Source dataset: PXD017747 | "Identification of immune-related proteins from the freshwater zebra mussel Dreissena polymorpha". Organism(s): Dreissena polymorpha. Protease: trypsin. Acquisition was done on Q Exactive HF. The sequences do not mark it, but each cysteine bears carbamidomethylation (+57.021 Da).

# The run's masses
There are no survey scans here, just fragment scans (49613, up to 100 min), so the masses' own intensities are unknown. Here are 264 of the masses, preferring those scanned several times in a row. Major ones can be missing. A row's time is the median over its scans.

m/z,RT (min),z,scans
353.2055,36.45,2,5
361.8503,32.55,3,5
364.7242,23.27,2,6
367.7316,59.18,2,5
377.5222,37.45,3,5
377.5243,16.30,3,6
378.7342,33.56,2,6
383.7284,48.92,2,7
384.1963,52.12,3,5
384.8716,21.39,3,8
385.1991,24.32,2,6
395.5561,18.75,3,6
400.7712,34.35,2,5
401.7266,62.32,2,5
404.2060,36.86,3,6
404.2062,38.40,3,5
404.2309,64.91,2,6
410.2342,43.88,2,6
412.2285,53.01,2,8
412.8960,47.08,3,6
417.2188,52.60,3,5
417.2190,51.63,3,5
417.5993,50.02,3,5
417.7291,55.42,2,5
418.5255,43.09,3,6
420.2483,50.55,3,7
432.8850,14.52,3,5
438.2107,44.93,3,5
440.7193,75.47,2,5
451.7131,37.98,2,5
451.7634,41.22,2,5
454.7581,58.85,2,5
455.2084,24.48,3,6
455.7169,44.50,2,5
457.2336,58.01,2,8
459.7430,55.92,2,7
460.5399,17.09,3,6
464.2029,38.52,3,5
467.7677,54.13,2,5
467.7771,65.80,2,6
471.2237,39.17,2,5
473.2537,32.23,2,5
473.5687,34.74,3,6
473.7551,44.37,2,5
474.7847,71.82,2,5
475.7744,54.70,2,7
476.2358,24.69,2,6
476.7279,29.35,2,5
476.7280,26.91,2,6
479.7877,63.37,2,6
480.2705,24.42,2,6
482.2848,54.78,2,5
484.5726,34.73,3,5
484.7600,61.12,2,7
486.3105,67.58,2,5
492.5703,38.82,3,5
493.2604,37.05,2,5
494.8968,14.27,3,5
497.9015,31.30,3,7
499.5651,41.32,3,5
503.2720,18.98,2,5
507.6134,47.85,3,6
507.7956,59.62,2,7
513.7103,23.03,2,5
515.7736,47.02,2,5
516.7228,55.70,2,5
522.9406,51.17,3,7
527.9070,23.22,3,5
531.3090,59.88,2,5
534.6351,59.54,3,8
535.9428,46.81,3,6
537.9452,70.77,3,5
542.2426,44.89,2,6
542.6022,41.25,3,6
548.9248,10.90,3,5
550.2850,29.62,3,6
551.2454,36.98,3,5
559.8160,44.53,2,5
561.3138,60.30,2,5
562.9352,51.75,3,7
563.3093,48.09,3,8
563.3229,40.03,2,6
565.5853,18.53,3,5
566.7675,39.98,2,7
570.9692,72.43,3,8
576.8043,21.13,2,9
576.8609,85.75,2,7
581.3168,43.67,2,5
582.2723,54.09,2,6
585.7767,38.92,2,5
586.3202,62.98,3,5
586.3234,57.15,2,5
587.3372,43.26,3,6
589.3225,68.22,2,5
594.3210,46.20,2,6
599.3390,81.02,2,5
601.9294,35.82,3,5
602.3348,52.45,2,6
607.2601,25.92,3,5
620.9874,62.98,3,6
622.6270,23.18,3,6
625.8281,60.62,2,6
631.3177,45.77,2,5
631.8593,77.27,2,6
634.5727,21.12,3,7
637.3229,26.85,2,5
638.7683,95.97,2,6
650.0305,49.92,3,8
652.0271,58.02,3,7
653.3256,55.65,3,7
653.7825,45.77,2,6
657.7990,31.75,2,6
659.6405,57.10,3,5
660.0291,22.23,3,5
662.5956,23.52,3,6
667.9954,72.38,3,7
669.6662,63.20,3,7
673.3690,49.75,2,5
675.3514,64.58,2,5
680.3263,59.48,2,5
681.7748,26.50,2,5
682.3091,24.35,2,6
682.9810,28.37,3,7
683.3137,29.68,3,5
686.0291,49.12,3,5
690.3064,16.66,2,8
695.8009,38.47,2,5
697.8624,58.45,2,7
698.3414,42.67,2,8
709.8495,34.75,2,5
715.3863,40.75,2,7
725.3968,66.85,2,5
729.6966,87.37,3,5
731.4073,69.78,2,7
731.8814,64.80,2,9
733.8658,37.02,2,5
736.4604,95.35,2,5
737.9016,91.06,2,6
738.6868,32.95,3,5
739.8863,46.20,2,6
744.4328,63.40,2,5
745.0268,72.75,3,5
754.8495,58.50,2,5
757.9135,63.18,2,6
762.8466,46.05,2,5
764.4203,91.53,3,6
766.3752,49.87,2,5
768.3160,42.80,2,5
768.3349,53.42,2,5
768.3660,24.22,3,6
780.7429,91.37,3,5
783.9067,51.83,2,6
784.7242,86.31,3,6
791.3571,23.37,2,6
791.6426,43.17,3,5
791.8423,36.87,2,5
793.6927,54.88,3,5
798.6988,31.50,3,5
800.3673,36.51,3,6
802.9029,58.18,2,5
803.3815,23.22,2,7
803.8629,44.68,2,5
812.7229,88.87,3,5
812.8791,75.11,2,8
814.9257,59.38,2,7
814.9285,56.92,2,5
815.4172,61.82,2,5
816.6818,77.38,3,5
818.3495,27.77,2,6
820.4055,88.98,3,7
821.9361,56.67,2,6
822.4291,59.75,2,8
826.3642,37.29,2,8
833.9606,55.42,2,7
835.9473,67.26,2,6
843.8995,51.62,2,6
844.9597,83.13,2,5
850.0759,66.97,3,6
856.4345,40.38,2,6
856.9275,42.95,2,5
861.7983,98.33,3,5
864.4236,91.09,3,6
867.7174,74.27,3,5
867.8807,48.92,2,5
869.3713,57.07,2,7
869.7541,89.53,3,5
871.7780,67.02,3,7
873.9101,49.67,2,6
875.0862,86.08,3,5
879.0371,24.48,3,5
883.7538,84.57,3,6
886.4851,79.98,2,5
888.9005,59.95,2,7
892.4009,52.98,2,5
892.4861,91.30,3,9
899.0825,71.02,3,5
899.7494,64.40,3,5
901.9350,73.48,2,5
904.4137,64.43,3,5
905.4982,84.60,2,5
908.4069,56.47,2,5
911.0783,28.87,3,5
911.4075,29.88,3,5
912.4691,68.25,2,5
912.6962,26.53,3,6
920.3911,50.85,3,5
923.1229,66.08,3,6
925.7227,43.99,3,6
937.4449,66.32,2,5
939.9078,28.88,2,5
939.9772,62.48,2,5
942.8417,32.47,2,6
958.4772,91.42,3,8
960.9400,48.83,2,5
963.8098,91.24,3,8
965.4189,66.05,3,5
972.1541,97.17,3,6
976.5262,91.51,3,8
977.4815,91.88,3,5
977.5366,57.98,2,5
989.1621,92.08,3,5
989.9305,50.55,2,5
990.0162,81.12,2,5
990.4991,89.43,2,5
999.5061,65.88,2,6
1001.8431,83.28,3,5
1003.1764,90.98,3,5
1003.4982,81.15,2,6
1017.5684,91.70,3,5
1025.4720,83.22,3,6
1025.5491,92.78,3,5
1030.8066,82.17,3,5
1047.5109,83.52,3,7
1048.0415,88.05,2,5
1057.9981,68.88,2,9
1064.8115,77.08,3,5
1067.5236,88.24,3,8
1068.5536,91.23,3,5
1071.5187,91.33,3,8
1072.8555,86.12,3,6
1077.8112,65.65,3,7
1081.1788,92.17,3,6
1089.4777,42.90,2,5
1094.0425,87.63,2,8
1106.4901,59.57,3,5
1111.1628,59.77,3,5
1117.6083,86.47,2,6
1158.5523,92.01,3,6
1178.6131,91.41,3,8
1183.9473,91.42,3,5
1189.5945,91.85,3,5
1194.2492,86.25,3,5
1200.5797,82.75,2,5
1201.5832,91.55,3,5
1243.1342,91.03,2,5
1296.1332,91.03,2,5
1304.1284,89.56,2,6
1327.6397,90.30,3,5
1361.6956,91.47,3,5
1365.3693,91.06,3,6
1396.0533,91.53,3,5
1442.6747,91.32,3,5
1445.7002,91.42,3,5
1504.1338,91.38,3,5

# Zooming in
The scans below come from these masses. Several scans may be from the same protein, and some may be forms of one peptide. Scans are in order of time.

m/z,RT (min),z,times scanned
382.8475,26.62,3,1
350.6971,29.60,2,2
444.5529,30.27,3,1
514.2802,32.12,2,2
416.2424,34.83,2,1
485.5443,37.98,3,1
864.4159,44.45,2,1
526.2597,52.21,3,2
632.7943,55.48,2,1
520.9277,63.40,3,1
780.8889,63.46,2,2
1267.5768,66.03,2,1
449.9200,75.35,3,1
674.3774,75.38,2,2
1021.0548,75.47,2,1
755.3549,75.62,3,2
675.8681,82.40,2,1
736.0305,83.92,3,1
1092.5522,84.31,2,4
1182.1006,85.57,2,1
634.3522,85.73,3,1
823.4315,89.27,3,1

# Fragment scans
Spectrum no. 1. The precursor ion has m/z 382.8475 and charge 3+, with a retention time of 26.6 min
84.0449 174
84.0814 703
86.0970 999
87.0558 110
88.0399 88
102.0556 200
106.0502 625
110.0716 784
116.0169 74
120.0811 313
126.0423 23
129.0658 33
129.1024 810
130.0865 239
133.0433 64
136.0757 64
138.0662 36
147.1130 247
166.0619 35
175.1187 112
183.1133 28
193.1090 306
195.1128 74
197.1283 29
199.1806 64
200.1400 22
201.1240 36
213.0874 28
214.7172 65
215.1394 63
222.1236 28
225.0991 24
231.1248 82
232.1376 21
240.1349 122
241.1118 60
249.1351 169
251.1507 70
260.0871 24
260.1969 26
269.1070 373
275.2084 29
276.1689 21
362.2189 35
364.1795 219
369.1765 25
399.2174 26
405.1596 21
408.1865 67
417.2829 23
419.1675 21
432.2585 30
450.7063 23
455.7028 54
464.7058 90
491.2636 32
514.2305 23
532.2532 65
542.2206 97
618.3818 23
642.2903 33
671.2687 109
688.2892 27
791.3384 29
Peak identities: [(106.0502, "y1"), (269.1070, "b2"), (542.2206, "b4"), (671.2687, "b5"), (464.7058, "b7^2"), (88.0399, "y1-H2O"), (201.1240, "y2-H2O"), (364.1795, "b3-H2O"), (455.7028, "b7-H2O^2"), (241.1118, "a2"), (514.2305, "a4"), (84.0449, "Imm-E-H2O"), (84.0814, "Imm-K-NH3"), (86.0970, "Imm-L/I"), (102.0556, "Imm-E"), (110.0716, "Imm-H"), (133.0433, "Imm-C(cam)")]
Suggested sequence: HMLCEKEIS
Confidence in the match: very high, 98%

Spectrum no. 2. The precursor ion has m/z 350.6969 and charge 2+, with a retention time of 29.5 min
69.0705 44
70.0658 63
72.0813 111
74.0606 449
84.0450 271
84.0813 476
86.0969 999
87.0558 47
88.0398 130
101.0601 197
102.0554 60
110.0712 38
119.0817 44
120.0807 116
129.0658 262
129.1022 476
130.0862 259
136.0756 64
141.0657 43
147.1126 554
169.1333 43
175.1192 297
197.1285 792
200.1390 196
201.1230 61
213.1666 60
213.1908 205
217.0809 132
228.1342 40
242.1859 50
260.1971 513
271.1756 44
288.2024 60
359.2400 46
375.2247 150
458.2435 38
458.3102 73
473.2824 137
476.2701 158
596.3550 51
Peak identities: -
Suggested sequence: no reliable match

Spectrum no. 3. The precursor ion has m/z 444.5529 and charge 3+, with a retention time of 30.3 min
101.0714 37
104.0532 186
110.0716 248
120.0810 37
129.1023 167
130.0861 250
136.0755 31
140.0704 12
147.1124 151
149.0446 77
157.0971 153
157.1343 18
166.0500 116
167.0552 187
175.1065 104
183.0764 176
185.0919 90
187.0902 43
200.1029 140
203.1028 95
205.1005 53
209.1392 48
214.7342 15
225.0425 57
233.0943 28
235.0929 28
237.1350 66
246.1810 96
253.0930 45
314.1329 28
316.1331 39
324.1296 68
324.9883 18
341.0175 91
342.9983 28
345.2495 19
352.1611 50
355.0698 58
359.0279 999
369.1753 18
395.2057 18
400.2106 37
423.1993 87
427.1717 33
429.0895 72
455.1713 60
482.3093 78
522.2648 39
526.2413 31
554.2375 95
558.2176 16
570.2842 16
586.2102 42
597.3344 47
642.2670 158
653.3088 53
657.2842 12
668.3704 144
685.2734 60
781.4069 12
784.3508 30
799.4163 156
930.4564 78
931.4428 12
Peak identities: [(147.1124, "y1"), (246.1810, "y2"), (345.2495, "y3"), (482.3093, "y4"), (597.3344, "y5"), (668.3704, "y6"), (799.4163, "y7"), (400.2106, "y7^2"), (930.4564, "y8"), (200.1029, "b2"), (129.1023, "y1-H2O"), (130.0861, "y1-NH3"), (781.4069, "y7-H2O"), (183.0764, "b2-NH3"), (324.1296, "ADH internal"), (352.1611, "DHV internal"), (423.1993, "ADHV internal"), (455.1713, "MADH internal"), (101.0714, "Imm-Q"), (104.0532, "Imm-M"), (110.0716, "Imm-H")]
Suggested sequence: AQTTMMADHVVK
Confidence in the match: very high, 99%

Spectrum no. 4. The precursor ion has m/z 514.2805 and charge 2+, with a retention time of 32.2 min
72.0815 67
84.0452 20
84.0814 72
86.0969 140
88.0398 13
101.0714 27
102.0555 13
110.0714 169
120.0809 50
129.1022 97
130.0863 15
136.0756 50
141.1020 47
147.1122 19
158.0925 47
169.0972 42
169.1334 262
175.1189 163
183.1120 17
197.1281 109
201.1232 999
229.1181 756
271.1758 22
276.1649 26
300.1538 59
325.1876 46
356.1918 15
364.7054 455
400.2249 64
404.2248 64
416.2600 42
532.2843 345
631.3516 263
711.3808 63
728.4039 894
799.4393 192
Peak identities: [(175.1189, "y1"), (276.1649, "y2"), (404.2248, "y3"), (532.2843, "y4"), (631.3516, "y5"), (728.4039, "y6"), (364.7054, "y6^2"), (799.4393, "y7"), (400.2249, "y7^2"), (229.1181, "b2"), (300.1538, "b3"), (158.0925, "y1-NH3"), (711.3808, "y6-NH3"), (356.1918, "y6-NH3^2"), (88.0398, "a1"), (201.1232, "a2"), (141.1020, "AP-CO internal"), (169.0972, "AP internal"), (169.1334, "PV-CO internal"), (197.1281, "PV internal"), (325.1876, "PVQ internal"), (72.0815, "Imm-V"), (84.0452, "Imm-Q-NH3"), (86.0969, "Imm-L/I"), (101.0714, "Imm-Q")]
Suggested sequence: DLAPVQQTR
Confidence in the match: very high, 99%

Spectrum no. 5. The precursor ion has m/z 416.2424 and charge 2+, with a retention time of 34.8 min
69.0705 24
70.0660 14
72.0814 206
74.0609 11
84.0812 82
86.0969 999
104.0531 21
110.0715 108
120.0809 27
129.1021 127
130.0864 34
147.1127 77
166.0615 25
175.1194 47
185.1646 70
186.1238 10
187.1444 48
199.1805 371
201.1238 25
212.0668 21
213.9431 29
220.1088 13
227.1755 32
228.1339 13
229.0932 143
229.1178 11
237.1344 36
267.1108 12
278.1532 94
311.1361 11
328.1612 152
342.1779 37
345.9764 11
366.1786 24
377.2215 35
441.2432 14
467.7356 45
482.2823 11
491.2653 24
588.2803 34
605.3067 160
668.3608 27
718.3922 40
Peak identities: [(147.1127, "y1"), (278.1532, "y2"), (377.2215, "y3"), (491.2653, "y4"), (605.3067, "y5"), (718.3922, "y6"), (227.1755, "b2"), (129.1021, "y1-H2O"), (130.0864, "y1-NH3"), (588.2803, "y5-NH3"), (199.1805, "a2"), (228.1339, "IN internal"), (229.0932, "NN internal"), (328.1612, "NNV internal"), (342.1779, "INN internal"), (441.2432, "INNV internal"), (72.0814, "Imm-V"), (84.0812, "Imm-K-NH3"), (86.0969, "Imm-L/I"), (104.0531, "Imm-M")]
Suggested sequence: LINNVMK
Confidence in the match: very high, 99%

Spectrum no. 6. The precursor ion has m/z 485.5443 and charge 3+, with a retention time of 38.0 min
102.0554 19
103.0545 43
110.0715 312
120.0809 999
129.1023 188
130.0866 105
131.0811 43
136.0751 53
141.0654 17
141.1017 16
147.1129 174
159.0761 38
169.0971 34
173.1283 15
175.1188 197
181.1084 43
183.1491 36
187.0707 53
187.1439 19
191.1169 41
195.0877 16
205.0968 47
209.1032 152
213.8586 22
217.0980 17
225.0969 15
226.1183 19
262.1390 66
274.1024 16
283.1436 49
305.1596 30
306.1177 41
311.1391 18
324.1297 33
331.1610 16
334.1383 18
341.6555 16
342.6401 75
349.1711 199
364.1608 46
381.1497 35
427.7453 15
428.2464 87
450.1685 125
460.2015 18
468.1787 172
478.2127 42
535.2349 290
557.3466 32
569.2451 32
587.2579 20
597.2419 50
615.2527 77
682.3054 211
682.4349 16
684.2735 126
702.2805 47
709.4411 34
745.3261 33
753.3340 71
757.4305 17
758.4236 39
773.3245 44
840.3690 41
Peak identities: [(147.1129, "y1"), (262.1390, "y2"), (349.1711, "y3"), (478.2127, "y4"), (535.2349, "y5"), (682.3054, "y6"), (341.6555, "y6^2"), (753.3340, "y7"), (840.3690, "y8"), (209.1032, "b2"), (324.1297, "b3"), (381.1497, "b4"), (468.1787, "b5"), (615.2527, "b6"), (702.2805, "b7"), (773.3245, "b8"), (597.2419, "b12^2"), (129.1023, "y1-H2O"), (130.0866, "y1-NH3"), (331.1610, "y3-H2O"), (460.2015, "y4-H2O"), (306.1177, "b3-H2O"), (450.1685, "b5-H2O"), (684.2735, "b7-H2O"), (342.6401, "b7-H2O^2"), (181.1084, "a2"), (587.2579, "a6"), (745.3261, "a8"), (131.0811, "SA-CO internal"), (141.0654, "SA-H2O internal"), (159.0761, "SA internal"), (187.0707, "AD internal"), (205.0968, "FG internal"), (274.1024, "GES internal"), (334.1383, "FGE internal"), (102.0554, "Imm-E"), (110.0715, "Imm-H"), (120.0809, "Imm-F")]
Suggested sequence: HADGSFSAFGESDK
Confidence in the match: very high, 99%

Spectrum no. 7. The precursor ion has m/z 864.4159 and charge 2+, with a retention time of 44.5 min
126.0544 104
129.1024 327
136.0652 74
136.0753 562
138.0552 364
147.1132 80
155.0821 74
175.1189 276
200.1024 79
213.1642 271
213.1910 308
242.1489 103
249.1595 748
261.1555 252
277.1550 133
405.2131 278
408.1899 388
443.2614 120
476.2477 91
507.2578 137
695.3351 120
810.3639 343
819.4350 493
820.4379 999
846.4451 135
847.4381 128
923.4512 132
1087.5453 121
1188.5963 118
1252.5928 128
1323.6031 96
Peak identities: [(147.1132, "y1"), (261.1555, "y2"), (408.1899, "y3"), (507.2578, "y4"), (695.3351, "y6"), (810.3639, "y7"), (923.4512, "y8"), (1252.5928, "y11"), (1323.6031, "y12"), (277.1550, "b2"), (405.2131, "b3"), (476.2477, "b4"), (129.1024, "y1-H2O"), (443.2614, "y4-CH4SO"), (249.1595, "a2"), (200.1024, "QA internal"), (242.1489, "LQ internal"), (136.0753, "Imm-Y")]
Suggested sequence: YLQATNNLDSTVM[Oxidation]NK
Confidence in the match: very high, 99%

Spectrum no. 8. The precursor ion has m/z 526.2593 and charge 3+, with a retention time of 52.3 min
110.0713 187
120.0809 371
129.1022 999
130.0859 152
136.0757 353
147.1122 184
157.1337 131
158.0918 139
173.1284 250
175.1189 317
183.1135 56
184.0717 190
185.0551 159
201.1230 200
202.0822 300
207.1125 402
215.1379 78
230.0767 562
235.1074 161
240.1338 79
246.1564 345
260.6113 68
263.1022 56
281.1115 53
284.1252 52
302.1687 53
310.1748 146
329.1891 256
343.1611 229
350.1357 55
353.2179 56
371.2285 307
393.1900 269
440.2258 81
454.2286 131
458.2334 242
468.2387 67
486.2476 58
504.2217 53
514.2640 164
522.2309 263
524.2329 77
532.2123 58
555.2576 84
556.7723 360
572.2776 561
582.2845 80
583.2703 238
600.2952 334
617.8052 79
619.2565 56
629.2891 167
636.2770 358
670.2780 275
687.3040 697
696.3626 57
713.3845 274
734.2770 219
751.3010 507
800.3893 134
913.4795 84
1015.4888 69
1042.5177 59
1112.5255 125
Peak identities: [(175.1189, "y1"), (246.1564, "y2"), (393.1900, "y3"), (522.2309, "y4"), (636.2770, "y5"), (751.3010, "y6"), (617.8052, "y10^2"), (230.0767, "b2"), (343.1611, "b3"), (600.2952, "b5"), (713.3845, "b6"), (158.0918, "y1-NH3"), (458.2334, "y4-CH4SO"), (504.2217, "y4-H2O"), (572.2776, "y5-CH4SO"), (619.2565, "y5-NH3"), (687.3040, "y6-CH4SO"), (734.2770, "y6-NH3"), (800.3893, "y7-CH4SO"), (1042.5177, "y9-CH4SO"), (454.2286, "b4-NH3"), (582.2845, "b5-H2O"), (583.2703, "b5-NH3"), (696.3626, "b6-NH3"), (202.0822, "a2"), (353.2179, "IKE-H2O internal"), (371.2285, "IKE internal")]
Suggested sequence: NDIKELLDNEM[Oxidation]AR
Confidence in the match: very high, 99%

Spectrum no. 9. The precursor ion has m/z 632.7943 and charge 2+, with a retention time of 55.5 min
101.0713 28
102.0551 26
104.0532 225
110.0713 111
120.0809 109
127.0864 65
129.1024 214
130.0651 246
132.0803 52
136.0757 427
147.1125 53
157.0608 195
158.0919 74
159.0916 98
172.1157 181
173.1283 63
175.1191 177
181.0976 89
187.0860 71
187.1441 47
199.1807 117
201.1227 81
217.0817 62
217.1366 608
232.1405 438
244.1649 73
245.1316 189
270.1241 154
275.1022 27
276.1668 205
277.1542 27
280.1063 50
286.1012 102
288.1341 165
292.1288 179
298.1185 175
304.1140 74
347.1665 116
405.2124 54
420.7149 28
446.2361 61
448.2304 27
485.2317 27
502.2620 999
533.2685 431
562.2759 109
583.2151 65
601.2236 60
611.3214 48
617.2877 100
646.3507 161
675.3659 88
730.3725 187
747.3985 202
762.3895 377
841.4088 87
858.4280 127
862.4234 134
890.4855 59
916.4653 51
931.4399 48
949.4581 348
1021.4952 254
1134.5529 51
Peak identities: [(175.1191, "y1"), (232.1405, "y2"), (347.1665, "y3"), (446.2361, "y4"), (533.2685, "y5"), (646.3507, "y6"), (747.3985, "y7"), (862.4234, "y8"), (949.4581, "y9"), (158.0919, "y1-NH3"), (730.3725, "y7-NH3"), (931.4399, "y9-H2O"), (298.1185, "b2-H2O"), (601.2236, "b5-H2O"), (102.0551, "a1"), (288.1341, "a2"), (286.1012, "SDT-H2O internal"), (304.1140, "SDT internal"), (159.0916, "Imm-W")]
Suggested sequence: EWSDTISVDGR
Confidence in the match: very high, 99%
Probably co-isolated: MIYQLDPETR, charge 2, m/z 633.32; its peaks: b2 245.1316, y2 276.1668, y3 405.2124, y4 502.2620, y5 617.2877, y7 858.4280, y8 1021.4952

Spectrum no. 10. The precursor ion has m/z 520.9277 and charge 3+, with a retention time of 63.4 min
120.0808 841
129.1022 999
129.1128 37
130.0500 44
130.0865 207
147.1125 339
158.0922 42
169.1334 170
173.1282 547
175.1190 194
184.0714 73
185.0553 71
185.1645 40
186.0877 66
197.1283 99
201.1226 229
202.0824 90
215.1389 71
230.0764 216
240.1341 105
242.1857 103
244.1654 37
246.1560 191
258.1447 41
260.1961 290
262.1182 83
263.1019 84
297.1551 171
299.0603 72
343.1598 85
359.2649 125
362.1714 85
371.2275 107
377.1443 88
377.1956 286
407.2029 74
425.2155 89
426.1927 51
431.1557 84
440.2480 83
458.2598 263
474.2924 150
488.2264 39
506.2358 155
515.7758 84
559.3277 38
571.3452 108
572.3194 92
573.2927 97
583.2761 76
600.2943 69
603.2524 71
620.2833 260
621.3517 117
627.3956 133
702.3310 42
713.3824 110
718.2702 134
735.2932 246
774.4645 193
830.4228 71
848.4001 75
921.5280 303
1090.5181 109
Against scan 8, the neutral mass is about 15.99 Da lighter. The peaks in common include that scan's b2, b3, b5, b6, y1 and y2. Moved by the same mass: scan 8's y3 to 377.1956, y4 to 506.2358, y5 to 620.2833.
Peak identities: [(175.1190, "y1"), (246.1560, "y2"), (377.1956, "y3"), (506.2358, "y4"), (620.2833, "y5"), (848.4001, "y7"), (1090.5181, "y9"), (230.0764, "b2"), (343.1598, "b3"), (600.2943, "b5"), (713.3824, "b6"), (158.0922, "y1-NH3"), (488.2264, "y4-H2O"), (603.2524, "y5-NH3"), (583.2761, "b5-NH3"), (202.0824, "a2"), (371.2275, "IKE internal"), (129.1128, "Imm-R")]
Suggested sequence: NDIKELLDNEMAR
Confidence in the match: very high, 99%

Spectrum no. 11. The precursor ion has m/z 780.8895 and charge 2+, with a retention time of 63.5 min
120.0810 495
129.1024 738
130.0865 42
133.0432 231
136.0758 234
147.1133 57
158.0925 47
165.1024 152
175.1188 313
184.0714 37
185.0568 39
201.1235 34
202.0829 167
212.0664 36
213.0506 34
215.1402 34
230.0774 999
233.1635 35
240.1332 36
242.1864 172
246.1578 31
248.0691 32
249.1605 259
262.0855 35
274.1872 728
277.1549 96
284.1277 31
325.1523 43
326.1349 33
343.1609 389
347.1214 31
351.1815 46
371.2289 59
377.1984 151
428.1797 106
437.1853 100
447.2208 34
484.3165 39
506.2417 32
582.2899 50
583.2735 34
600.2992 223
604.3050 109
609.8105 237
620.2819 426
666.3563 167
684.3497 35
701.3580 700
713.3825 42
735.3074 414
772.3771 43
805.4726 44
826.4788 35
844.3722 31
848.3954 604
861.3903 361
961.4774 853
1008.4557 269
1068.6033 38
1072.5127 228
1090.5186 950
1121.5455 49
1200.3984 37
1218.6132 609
The same neutral mass as scan 10, in a different charge state and at about the same time. Shared peaks include scan 10's b6, y1, y2, y3, y4, y5, y7 and y9.
Peak identities: [(175.1188, "y1"), (246.1578, "y2"), (377.1984, "y3"), (506.2417, "y4"), (620.2819, "y5"), (735.3074, "y6"), (848.3954, "y7"), (961.4774, "y8"), (1090.5186, "y9"), (1218.6132, "y10"), (609.8105, "y10^2"), (666.3563, "y11^2"), (230.0774, "b2"), (343.1609, "b3"), (600.2992, "b5"), (713.3825, "b6"), (158.0925, "y1-NH3"), (1072.5127, "y9-H2O"), (212.0664, "b2-H2O"), (213.0506, "b2-NH3"), (325.1523, "b3-H2O"), (326.1349, "b3-NH3"), (582.2899, "b5-H2O"), (583.2735, "b5-NH3"), (202.0829, "a2"), (772.3771, "p-NH3^2"), (242.1864, "IK internal"), (371.2289, "IKE internal"), (484.3165, "IKEL internal")]
Suggested sequence: NDIKELLDNEMAR
Confidence in the match: very high, 99%

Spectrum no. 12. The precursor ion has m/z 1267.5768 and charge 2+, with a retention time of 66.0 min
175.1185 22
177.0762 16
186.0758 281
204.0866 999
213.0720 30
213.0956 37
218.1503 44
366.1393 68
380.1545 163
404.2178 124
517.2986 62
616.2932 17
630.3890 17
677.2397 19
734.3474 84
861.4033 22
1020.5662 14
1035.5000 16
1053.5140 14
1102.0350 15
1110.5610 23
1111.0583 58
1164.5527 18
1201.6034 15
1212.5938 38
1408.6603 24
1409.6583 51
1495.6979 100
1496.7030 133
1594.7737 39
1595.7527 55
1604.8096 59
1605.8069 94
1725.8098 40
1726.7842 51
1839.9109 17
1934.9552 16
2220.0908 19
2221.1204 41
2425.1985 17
Peak identities: [(175.1185, "y1"), (404.2178, "y3"), (734.3474, "y6"), (1035.5000, "y9"), (1164.5527, "y10"), (1409.6583, "y13"), (1496.7030, "y14"), (1595.7527, "y15"), (1726.7842, "y16"), (1839.9109, "y17"), (677.2397, "b6-NH3")]
Suggested sequence: STEFDNLMVSGTSQ[Deamidated]TTVSQDQTR at M+1
Confidence in the match: moderate, 75%
Not ruled out: STEFDN[Deamidated]LMVSGTSQTTVSQDQTR at M+1 (very low, 10%); something unlisted (very low, 15%)

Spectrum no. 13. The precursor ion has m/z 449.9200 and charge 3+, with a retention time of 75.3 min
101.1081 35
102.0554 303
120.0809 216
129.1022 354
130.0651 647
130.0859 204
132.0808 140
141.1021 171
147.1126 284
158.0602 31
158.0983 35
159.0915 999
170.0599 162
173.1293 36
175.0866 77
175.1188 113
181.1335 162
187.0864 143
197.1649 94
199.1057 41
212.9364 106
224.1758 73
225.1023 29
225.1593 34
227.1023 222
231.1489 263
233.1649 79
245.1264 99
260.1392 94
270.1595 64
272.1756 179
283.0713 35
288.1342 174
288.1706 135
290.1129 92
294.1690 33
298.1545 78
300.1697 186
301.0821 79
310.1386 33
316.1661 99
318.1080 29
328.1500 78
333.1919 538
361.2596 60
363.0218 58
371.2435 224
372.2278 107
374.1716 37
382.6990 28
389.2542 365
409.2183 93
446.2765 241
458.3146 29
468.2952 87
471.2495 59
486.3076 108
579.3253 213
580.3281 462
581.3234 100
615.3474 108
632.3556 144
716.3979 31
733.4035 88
Peak identities: [(147.1126, "y1"), (333.1919, "y2"), (446.2765, "y3"), (632.3556, "y4"), (733.4035, "y5"), (389.2542, "b3"), (486.3076, "b4"), (615.3474, "b5"), (716.3979, "b6"), (129.1022, "y1-H2O"), (130.0859, "y1-NH3"), (316.1661, "y2-NH3"), (471.2495, "y7-H2O^2"), (224.1758, "b2-H2O"), (225.1593, "b2-NH3"), (371.2435, "b3-H2O"), (372.2278, "b3-NH3"), (468.2952, "b4-H2O"), (101.1081, "a1"), (361.2596, "a3"), (458.3146, "a4"), (199.1057, "PE-CO internal"), (227.1023, "PE internal"), (245.1264, "FP internal"), (260.1392, "TW-CO internal"), (272.1756, "WL-CO internal"), (288.1342, "TW internal"), (300.1697, "WL internal"), (310.1386, "PET-H2O internal"), (328.1500, "PET internal"), (374.1716, "FPE internal"), (102.0554, "Imm-E"), (120.0809, "Imm-F"), (159.0915, "Imm-W")]
Suggested sequence: KLFPETWLWK
Confidence in the match: very high, 99%

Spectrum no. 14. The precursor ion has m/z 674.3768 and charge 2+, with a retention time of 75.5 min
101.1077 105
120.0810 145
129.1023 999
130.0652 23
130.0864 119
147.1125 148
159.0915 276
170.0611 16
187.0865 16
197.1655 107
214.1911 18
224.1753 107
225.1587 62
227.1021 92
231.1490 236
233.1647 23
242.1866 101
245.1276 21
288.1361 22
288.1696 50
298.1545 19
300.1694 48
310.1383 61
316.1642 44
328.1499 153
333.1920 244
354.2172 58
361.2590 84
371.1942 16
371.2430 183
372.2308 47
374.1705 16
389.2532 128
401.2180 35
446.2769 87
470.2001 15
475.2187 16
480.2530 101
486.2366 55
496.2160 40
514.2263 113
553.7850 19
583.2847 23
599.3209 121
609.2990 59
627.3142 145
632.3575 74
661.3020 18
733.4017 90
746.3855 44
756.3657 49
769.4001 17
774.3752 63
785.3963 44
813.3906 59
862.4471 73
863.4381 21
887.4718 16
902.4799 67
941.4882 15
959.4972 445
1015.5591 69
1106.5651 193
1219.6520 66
The same neutral mass as scan 13, at another charge and at about the same time. The peaks in common include that scan's b3, y1, y2, y3, y4 and y5.
Peak identities: [(147.1125, "y1"), (333.1920, "y2"), (446.2769, "y3"), (632.3575, "y4"), (733.4017, "y5"), (862.4471, "y6"), (959.4972, "y7"), (480.2530, "y7^2"), (1106.5651, "y8"), (553.7850, "y8^2"), (1219.6520, "y9"), (242.1866, "b2"), (389.2532, "b3"), (902.4799, "b7"), (1015.5591, "b8"), (129.1023, "y1-H2O"), (130.0864, "y1-NH3"), (316.1642, "y2-NH3"), (941.4882, "y7-H2O"), (224.1753, "b2-H2O"), (225.1587, "b2-NH3"), (371.2430, "b3-H2O"), (372.2308, "b3-NH3"), (101.1077, "a1"), (214.1911, "a2"), (361.2590, "a3"), (227.1021, "PE internal"), (245.1276, "FP internal"), (288.1361, "TW internal"), (300.1694, "WL internal"), (310.1383, "PET-H2O internal"), (328.1499, "PET internal"), (374.1705, "FPE internal"), (401.2180, "TWL internal"), (475.2187, "FPET internal"), (514.2263, "PETW internal"), (627.3142, "PETWL internal"), (813.3906, "PETWLW internal"), (120.0810, "Imm-F"), (159.0915, "Imm-W")]
Suggested sequence: KLFPETWLWK
Confidence in the match: very high, 99%

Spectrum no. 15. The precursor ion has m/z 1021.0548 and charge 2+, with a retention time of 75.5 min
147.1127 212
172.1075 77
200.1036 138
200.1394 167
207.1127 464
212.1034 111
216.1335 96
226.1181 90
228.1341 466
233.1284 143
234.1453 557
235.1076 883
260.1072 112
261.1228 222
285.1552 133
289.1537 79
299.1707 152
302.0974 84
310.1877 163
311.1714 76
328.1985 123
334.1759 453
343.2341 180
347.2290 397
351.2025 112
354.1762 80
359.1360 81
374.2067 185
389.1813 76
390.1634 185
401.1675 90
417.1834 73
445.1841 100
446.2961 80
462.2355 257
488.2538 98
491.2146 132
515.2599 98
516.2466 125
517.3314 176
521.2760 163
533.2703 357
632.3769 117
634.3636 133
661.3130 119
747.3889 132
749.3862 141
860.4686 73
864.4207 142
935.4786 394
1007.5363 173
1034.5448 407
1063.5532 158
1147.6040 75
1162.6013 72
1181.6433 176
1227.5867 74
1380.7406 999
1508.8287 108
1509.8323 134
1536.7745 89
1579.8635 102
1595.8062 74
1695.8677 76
Peak identities: [(147.1127, "y1"), (234.1453, "y2"), (347.2290, "y3"), (446.2961, "y4"), (517.3314, "y5"), (747.3889, "y7"), (860.4686, "y8"), (1007.5363, "y9"), (1380.7406, "y12"), (1508.8287, "y13"), (1579.8635, "y14"), (235.1076, "b2"), (334.1759, "b3"), (462.2355, "b4"), (533.2703, "b5"), (1181.6433, "b10"), (1595.8062, "b14"), (216.1335, "y2-H2O"), (515.2599, "b5-H2O"), (516.2466, "b5-NH3"), (207.1127, "a2"), (172.1075, "QA-CO internal"), (200.1036, "QA internal"), (200.1394, "AK internal"), (228.1341, "VQ internal"), (233.1284, "PY-CO internal"), (261.1228, "PY internal"), (299.1707, "VQA internal"), (302.0974, "DDA internal"), (328.1985, "QAK internal"), (374.2067, "PYI internal"), (401.1675, "DDAV internal"), (491.2146, "FIDD internal"), (521.2760, "PYIF internal"), (634.3636, "PYIFI internal"), (749.3862, "PYIFID internal"), (1509.8323, "y13 isotope")]
Suggested sequence: SFVQAKPYIFIDDAVISK
Confidence in the match: very high, 99%

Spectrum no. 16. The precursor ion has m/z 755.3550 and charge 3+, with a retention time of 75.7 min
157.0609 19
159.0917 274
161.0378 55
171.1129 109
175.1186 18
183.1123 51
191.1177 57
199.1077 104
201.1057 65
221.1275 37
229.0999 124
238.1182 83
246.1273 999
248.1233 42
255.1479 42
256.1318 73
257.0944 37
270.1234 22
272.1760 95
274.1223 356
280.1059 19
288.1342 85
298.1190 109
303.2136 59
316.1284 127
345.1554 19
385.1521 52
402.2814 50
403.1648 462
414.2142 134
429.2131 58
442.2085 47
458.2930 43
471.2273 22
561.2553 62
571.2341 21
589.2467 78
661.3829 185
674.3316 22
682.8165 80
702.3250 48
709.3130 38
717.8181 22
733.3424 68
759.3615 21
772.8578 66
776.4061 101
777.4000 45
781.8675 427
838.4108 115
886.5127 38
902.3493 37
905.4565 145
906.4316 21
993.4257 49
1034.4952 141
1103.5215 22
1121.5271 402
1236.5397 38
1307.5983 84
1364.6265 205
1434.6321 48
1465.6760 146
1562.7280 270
Peak identities: [(303.2136, "y2"), (402.2814, "y3"), (661.3829, "y5"), (776.4061, "y6"), (905.4565, "y7"), (1034.4952, "y8"), (1121.5271, "y9"), (1307.5983, "y10"), (1364.6265, "y11"), (682.8165, "y11^2"), (1465.6760, "y12"), (733.3424, "y12^2"), (1562.7280, "y13"), (781.8675, "y13^2"), (838.4108, "y14^2"), (274.1223, "b2"), (403.1648, "b3"), (589.2467, "b4"), (702.3250, "b5"), (1103.5215, "y9-H2O"), (772.8578, "y13-H2O^2"), (385.1521, "b3-H2O"), (571.2341, "b4-H2O"), (246.1273, "a2"), (674.3316, "a5"), (171.1129, "PT-CO internal"), (199.1077, "PT internal"), (238.1182, "PTG-H2O internal"), (256.1318, "PTG internal"), (288.1342, "EW-CO internal"), (298.1190, "EW-H2O internal"), (316.1284, "EW internal"), (345.1554, "TGW internal"), (429.2131, "LEW internal"), (442.2085, "PTGW internal"), (159.0917, "Imm-W")]
Suggested sequence: CLEWLPTGWSEEDCVVRK
Confidence in the match: very high, 99%

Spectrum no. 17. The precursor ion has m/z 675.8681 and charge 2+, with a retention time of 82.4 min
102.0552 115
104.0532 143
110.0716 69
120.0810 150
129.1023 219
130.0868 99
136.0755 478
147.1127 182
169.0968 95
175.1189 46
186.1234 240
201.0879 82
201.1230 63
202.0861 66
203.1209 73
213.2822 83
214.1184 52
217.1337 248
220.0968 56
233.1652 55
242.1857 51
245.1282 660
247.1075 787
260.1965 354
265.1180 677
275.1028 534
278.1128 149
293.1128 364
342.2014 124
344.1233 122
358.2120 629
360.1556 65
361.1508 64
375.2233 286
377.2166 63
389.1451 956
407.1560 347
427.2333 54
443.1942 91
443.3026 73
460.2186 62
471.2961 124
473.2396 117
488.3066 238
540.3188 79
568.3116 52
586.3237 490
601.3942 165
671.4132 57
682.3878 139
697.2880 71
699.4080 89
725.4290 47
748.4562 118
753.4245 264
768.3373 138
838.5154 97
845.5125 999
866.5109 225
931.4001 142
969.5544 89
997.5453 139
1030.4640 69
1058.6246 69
Peak identities: [(147.1127, "y1"), (260.1965, "y2"), (375.2233, "y3"), (488.3066, "y4"), (601.3942, "y5"), (748.4562, "y6"), (845.5125, "y7"), (1058.6246, "y9"), (293.1128, "b2"), (407.1560, "b3"), (129.1023, "y1-H2O"), (130.0868, "y1-NH3"), (242.1857, "y2-H2O"), (275.1028, "b2-H2O"), (389.1451, "b3-H2O"), (102.0552, "a1"), (265.1180, "a2"), (186.1234, "NV-CO internal"), (214.1184, "NV internal"), (217.1337, "PF-CO internal"), (245.1282, "PF internal"), (278.1128, "YN internal"), (342.2014, "IID internal"), (358.2120, "PFI internal"), (471.2961, "PFII internal"), (586.3237, "PFIID internal"), (699.4080, "PFIIDL internal"), (120.0810, "Imm-F"), (136.0755, "Imm-Y")]
Suggested sequence: EYNVPFIIDLK
Confidence in the match: very high, 99%

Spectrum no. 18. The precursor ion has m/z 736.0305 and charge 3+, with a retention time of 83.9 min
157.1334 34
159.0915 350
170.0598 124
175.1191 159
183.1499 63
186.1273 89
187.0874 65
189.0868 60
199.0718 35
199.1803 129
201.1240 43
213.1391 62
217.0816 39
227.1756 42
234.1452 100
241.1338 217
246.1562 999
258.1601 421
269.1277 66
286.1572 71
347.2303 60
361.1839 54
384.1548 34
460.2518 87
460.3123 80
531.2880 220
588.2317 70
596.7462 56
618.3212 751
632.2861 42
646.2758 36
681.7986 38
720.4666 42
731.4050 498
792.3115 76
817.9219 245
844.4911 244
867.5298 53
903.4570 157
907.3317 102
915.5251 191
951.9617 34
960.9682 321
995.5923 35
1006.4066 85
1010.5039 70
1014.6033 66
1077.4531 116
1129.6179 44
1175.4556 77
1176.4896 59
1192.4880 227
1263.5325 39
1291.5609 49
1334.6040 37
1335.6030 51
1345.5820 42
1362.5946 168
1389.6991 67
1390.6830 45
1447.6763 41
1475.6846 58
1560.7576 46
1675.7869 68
Peak identities: [(175.1191, "y1"), (246.1562, "y2"), (361.1839, "y3"), (460.2518, "y4"), (531.2880, "y5"), (618.3212, "y6"), (731.4050, "y7"), (844.4911, "y8"), (915.5251, "y9"), (1014.6033, "y10"), (1129.6179, "y11"), (817.9219, "y16^2"), (903.4570, "y18^2"), (960.9682, "y19^2"), (1010.5039, "y20^2"), (286.1572, "b2"), (1077.4531, "b10"), (1192.4880, "b11"), (1291.5609, "b12"), (1362.5946, "b13"), (1475.6846, "b14"), (1675.7869, "b16"), (951.9617, "y19-H2O^2"), (1175.4556, "b11-NH3"), (1345.5820, "b13-NH3"), (258.1601, "a2"), (1334.6040, "a13"), (1447.6763, "a14"), (199.1803, "LL-CO internal"), (201.1240, "IS internal"), (227.1756, "LL internal"), (384.1548, "DGNP internal"), (159.0915, "Imm-W"), (1335.6030, "a13 isotope")]
Suggested sequence: WVDGNPISADDVALLSAVDAR plus a sodium ion in place of a proton (+21.982 Da), site not determined
Confidence in the match: high, 90%

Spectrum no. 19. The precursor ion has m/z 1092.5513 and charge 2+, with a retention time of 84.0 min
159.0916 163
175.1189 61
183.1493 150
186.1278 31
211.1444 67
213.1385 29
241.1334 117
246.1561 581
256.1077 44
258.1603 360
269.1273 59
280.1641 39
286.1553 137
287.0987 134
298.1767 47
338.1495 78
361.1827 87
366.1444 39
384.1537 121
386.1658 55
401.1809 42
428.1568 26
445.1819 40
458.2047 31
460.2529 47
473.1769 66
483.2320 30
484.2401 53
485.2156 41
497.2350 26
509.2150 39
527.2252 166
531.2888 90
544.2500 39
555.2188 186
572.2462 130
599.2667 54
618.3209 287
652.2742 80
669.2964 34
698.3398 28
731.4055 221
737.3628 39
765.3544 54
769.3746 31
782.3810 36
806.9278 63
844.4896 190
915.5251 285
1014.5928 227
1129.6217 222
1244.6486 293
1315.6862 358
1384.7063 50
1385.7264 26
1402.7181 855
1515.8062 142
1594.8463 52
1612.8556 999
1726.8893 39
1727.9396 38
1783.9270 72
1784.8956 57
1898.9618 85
Compared with scan 18, this peptide measures about 21.98 Da lighter. Recurring here: scan 18's y4, y5, y6, y7, y8, y9, y10 and y11. Shifted by that mass, divided by the ion's charge: that scan's y16^2 to 806.9278.
Peak identities: [(175.1189, "y1"), (246.1561, "y2"), (361.1827, "y3"), (460.2529, "y4"), (531.2888, "y5"), (618.3209, "y6"), (731.4055, "y7"), (844.4896, "y8"), (915.5251, "y9"), (1014.5928, "y10"), (1129.6217, "y11"), (1244.6486, "y12"), (1315.6862, "y13"), (1402.7181, "y14"), (1515.8062, "y15"), (1612.8556, "y16"), (806.9278, "y16^2"), (1726.8893, "y17"), (1783.9270, "y18"), (1898.9618, "y19"), (286.1553, "b2"), (401.1809, "b3"), (458.2047, "b4"), (572.2462, "b5"), (669.2964, "b6"), (782.3810, "b7"), (1384.7063, "y14-H2O"), (1594.8463, "y16-H2O"), (555.2188, "b5-NH3"), (652.2742, "b6-NH3"), (765.3544, "b7-NH3"), (258.1603, "a2"), (544.2500, "a5"), (183.1493, "PI-CO internal"), (211.1444, "PI internal"), (280.1641, "PIS-H2O internal"), (287.0987, "DGN internal"), (298.1767, "PIS internal"), (384.1537, "DGNP internal"), (386.1658, "VDGN internal"), (484.2401, "PISAD internal"), (599.2667, "PISADD internal"), (159.0916, "Imm-W")]
Suggested sequence: WVDGNPISADDVALLSAVDAR
Confidence in the match: very high, 99%

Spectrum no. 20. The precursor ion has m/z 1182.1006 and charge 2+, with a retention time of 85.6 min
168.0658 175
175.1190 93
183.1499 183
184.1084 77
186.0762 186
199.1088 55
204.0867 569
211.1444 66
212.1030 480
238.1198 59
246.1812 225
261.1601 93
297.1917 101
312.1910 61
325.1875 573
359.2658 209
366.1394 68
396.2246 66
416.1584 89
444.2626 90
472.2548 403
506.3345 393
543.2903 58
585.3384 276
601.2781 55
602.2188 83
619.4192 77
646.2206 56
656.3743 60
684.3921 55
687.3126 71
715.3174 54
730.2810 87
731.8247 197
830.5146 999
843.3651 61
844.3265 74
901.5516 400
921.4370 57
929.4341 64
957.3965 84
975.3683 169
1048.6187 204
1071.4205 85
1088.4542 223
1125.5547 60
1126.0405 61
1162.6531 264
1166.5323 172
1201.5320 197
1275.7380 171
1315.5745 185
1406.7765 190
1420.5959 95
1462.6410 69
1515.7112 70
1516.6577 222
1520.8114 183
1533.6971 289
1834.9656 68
Peak identities: [(246.1812, "y2"), (359.2658, "y3"), (506.3345, "y4"), (619.4192, "y5"), (830.5146, "y7"), (901.5516, "y8"), (1048.6187, "y9"), (1162.6531, "y10"), (1275.7380, "y11"), (1406.7765, "y12"), (1520.8114, "y13"), (1834.9656, "y16"), (1125.5547, "y20^2"), (211.1444, "b2"), (312.1910, "b3"), (715.3174, "b7"), (843.3651, "b8"), (957.3965, "b9"), (1088.4542, "b10"), (1201.5320, "b11"), (1315.5745, "b12"), (1462.6410, "b13"), (1533.6971, "b14"), (1071.4205, "b10-NH3"), (1516.6577, "b14-NH3"), (183.1499, "a2"), (687.3126, "a7"), (184.1084, "PN-CO internal"), (199.1088, "PT internal"), (212.1030, "PN internal"), (261.1601, "IF internal"), (325.1875, "PNI internal"), (396.2246, "APNI internal"), (416.1584, "PTGC internal"), (472.2548, "PNIF internal"), (585.3384, "PNIFI internal")]
Suggested sequence: LPTGCGEQNMLNFAPNIFIVK
Confidence in the match: very high, 99%

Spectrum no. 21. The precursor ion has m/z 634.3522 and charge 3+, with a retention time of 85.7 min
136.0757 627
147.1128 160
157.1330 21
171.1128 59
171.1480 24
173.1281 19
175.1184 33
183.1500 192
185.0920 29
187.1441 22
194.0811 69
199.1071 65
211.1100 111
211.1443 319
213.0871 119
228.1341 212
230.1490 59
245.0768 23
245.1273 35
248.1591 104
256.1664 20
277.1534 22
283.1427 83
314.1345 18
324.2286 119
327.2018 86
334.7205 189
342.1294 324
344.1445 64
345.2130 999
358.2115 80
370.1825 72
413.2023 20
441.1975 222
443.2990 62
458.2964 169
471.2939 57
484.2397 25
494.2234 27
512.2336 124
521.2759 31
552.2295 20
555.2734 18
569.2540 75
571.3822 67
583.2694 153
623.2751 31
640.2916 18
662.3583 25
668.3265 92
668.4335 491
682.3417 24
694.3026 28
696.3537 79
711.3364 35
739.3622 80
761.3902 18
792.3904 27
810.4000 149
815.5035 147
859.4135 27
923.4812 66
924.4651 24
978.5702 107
Peak identities: [(147.1128, "y1"), (248.1591, "y2"), (345.2130, "y3"), (458.2964, "y4"), (571.3822, "y5"), (668.4335, "y6"), (334.7205, "y6^2"), (815.5035, "y7"), (978.5702, "y8"), (228.1341, "b2"), (569.2540, "b5"), (668.3265, "b6"), (739.3622, "b7"), (810.4000, "b8"), (923.4812, "b9"), (230.1490, "y2-H2O"), (327.2018, "y3-H2O"), (211.1100, "b2-NH3"), (552.2295, "b5-NH3"), (792.3904, "b8-H2O"), (171.1128, "VA internal"), (183.1500, "PI-CO internal"), (185.0920, "PD-CO internal"), (199.1071, "PT internal"), (211.1443, "PI internal"), (213.0871, "PD internal"), (245.0768, "DE internal"), (245.1273, "FP internal"), (256.1664, "AAL internal"), (277.1534, "LY internal"), (324.2286, "PII internal"), (342.1294, "PDE internal"), (344.1445, "DEV internal"), (358.2115, "FPI internal"), (441.1975, "PDEV internal"), (471.2939, "FPII internal"), (512.2336, "PDEVA internal"), (521.2759, "LYFP internal"), (583.2694, "PDEVAA internal"), (136.0757, "Imm-Y")]
Suggested sequence: VQPDEVAALYFPIIPTK
Confidence in the match: very high, 99%

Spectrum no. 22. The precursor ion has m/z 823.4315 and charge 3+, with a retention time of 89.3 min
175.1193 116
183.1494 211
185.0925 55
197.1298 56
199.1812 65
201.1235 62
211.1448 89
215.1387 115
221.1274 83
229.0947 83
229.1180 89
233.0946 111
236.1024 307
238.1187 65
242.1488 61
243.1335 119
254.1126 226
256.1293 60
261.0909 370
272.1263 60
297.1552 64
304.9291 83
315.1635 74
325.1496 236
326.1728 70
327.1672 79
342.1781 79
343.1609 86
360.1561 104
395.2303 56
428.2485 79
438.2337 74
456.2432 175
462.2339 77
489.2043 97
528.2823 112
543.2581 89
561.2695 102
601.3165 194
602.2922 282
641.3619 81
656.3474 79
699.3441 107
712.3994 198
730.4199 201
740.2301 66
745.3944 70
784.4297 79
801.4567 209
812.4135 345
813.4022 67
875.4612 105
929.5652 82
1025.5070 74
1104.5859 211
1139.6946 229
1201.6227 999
Peak identities: -
Suggested sequence: no peptide assigned

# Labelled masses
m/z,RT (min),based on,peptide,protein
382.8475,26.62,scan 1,HMLCEKEIS,C-type lectin domain-containing protein (A0A9D4GPR0)
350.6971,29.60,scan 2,unassigned,-
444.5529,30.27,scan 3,AQTTMMADHVVK,Uncharacterized protein (A0A9D4RNZ0)
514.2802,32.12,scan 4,DLAPVQQTR,Uncharacterized protein (A0A9D4RNZ0)
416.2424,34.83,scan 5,LINNVMK,Uncharacterized protein (A0A9D4K225)
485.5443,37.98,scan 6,HADGSFSAFGESDK,Uncharacterized protein (A0A9D4RNZ0)
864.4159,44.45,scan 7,YLQATNNLDSTVM[Oxidation]NK,Uncharacterized protein (A0A9D4RNZ0)
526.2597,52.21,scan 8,NDIKELLDNEM[Oxidation]AR,C-type lectin domain-containing protein (A0A9D4GPR0)
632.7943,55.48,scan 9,EWSDTISVDGR,Uncharacterized protein (A0A9D4K225)
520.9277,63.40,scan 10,NDIKELLDNEMAR,C-type lectin domain-containing protein (A0A9D4GPR0)
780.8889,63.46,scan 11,NDIKELLDNEMAR,C-type lectin domain-containing protein (A0A9D4GPR0)
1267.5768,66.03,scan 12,STEFDNLMVSGTSQ[Deamidated]TTVSQDQTR at M+1 (uncertain),Uncharacterized protein (A0A9D4RNZ0)
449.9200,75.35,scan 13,KLFPETWLWK,Uncharacterized protein (A0A9D4RNZ0)
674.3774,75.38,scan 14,KLFPETWLWK,Uncharacterized protein (A0A9D4RNZ0)
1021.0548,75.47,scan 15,SFVQAKPYIFIDDAVISK,Uncharacterized protein (A0A9D4RNZ0)
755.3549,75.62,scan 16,CLEWLPTGWSEEDCVVRK,C-type lectin domain-containing protein (A0A9D4GPR0)
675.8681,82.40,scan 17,EYNVPFIIDLK,Uncharacterized protein (A0A9D4RNZ0)
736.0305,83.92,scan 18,WVDGNPISADDVALLSAVDAR + a sodium ion in place of a proton (+21.982 Da) (site open),C-type lectin domain-containing protein (A0A9D4GPR0)
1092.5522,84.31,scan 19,WVDGNPISADDVALLSAVDAR,C-type lectin domain-containing protein (A0A9D4GPR0)
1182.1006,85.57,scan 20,LPTGCGEQNMLNFAPNIFIVK,Uncharacterized protein (A0A9D4RNZ0)
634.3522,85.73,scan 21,VQPDEVAALYFPIIPTK,Uncharacterized protein (A0A9D4RNZ0)
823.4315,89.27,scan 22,unassigned,-

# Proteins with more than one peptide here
- Scans 1, 8, 10, 11, 16, 18 and 19: 4 peptides of C-type lectin domain-containing protein (DPMN_120868, A0A9D4GPR0). These scans cover residues 129-141, 166-186 and 192-218 of its 218 residues.
- Scans 3, 4, 6, 7, 12, 13, 14, 15, 17, 20 and 21: 10 peptides of Uncharacterized protein (DPMN_036581, A0A9D4RNZ0). These scans cover residues 749-767, 857-879, 883-899, 909-920, 932-942, 988-1023, 1040-1053 and 1066-1083 of its 1116 residues.
- Scans 5 and 9: 2 peptides of Uncharacterized protein (DPMN_105039, A0A9D4K225). These scans cover residues 55-72 of its 81 residues.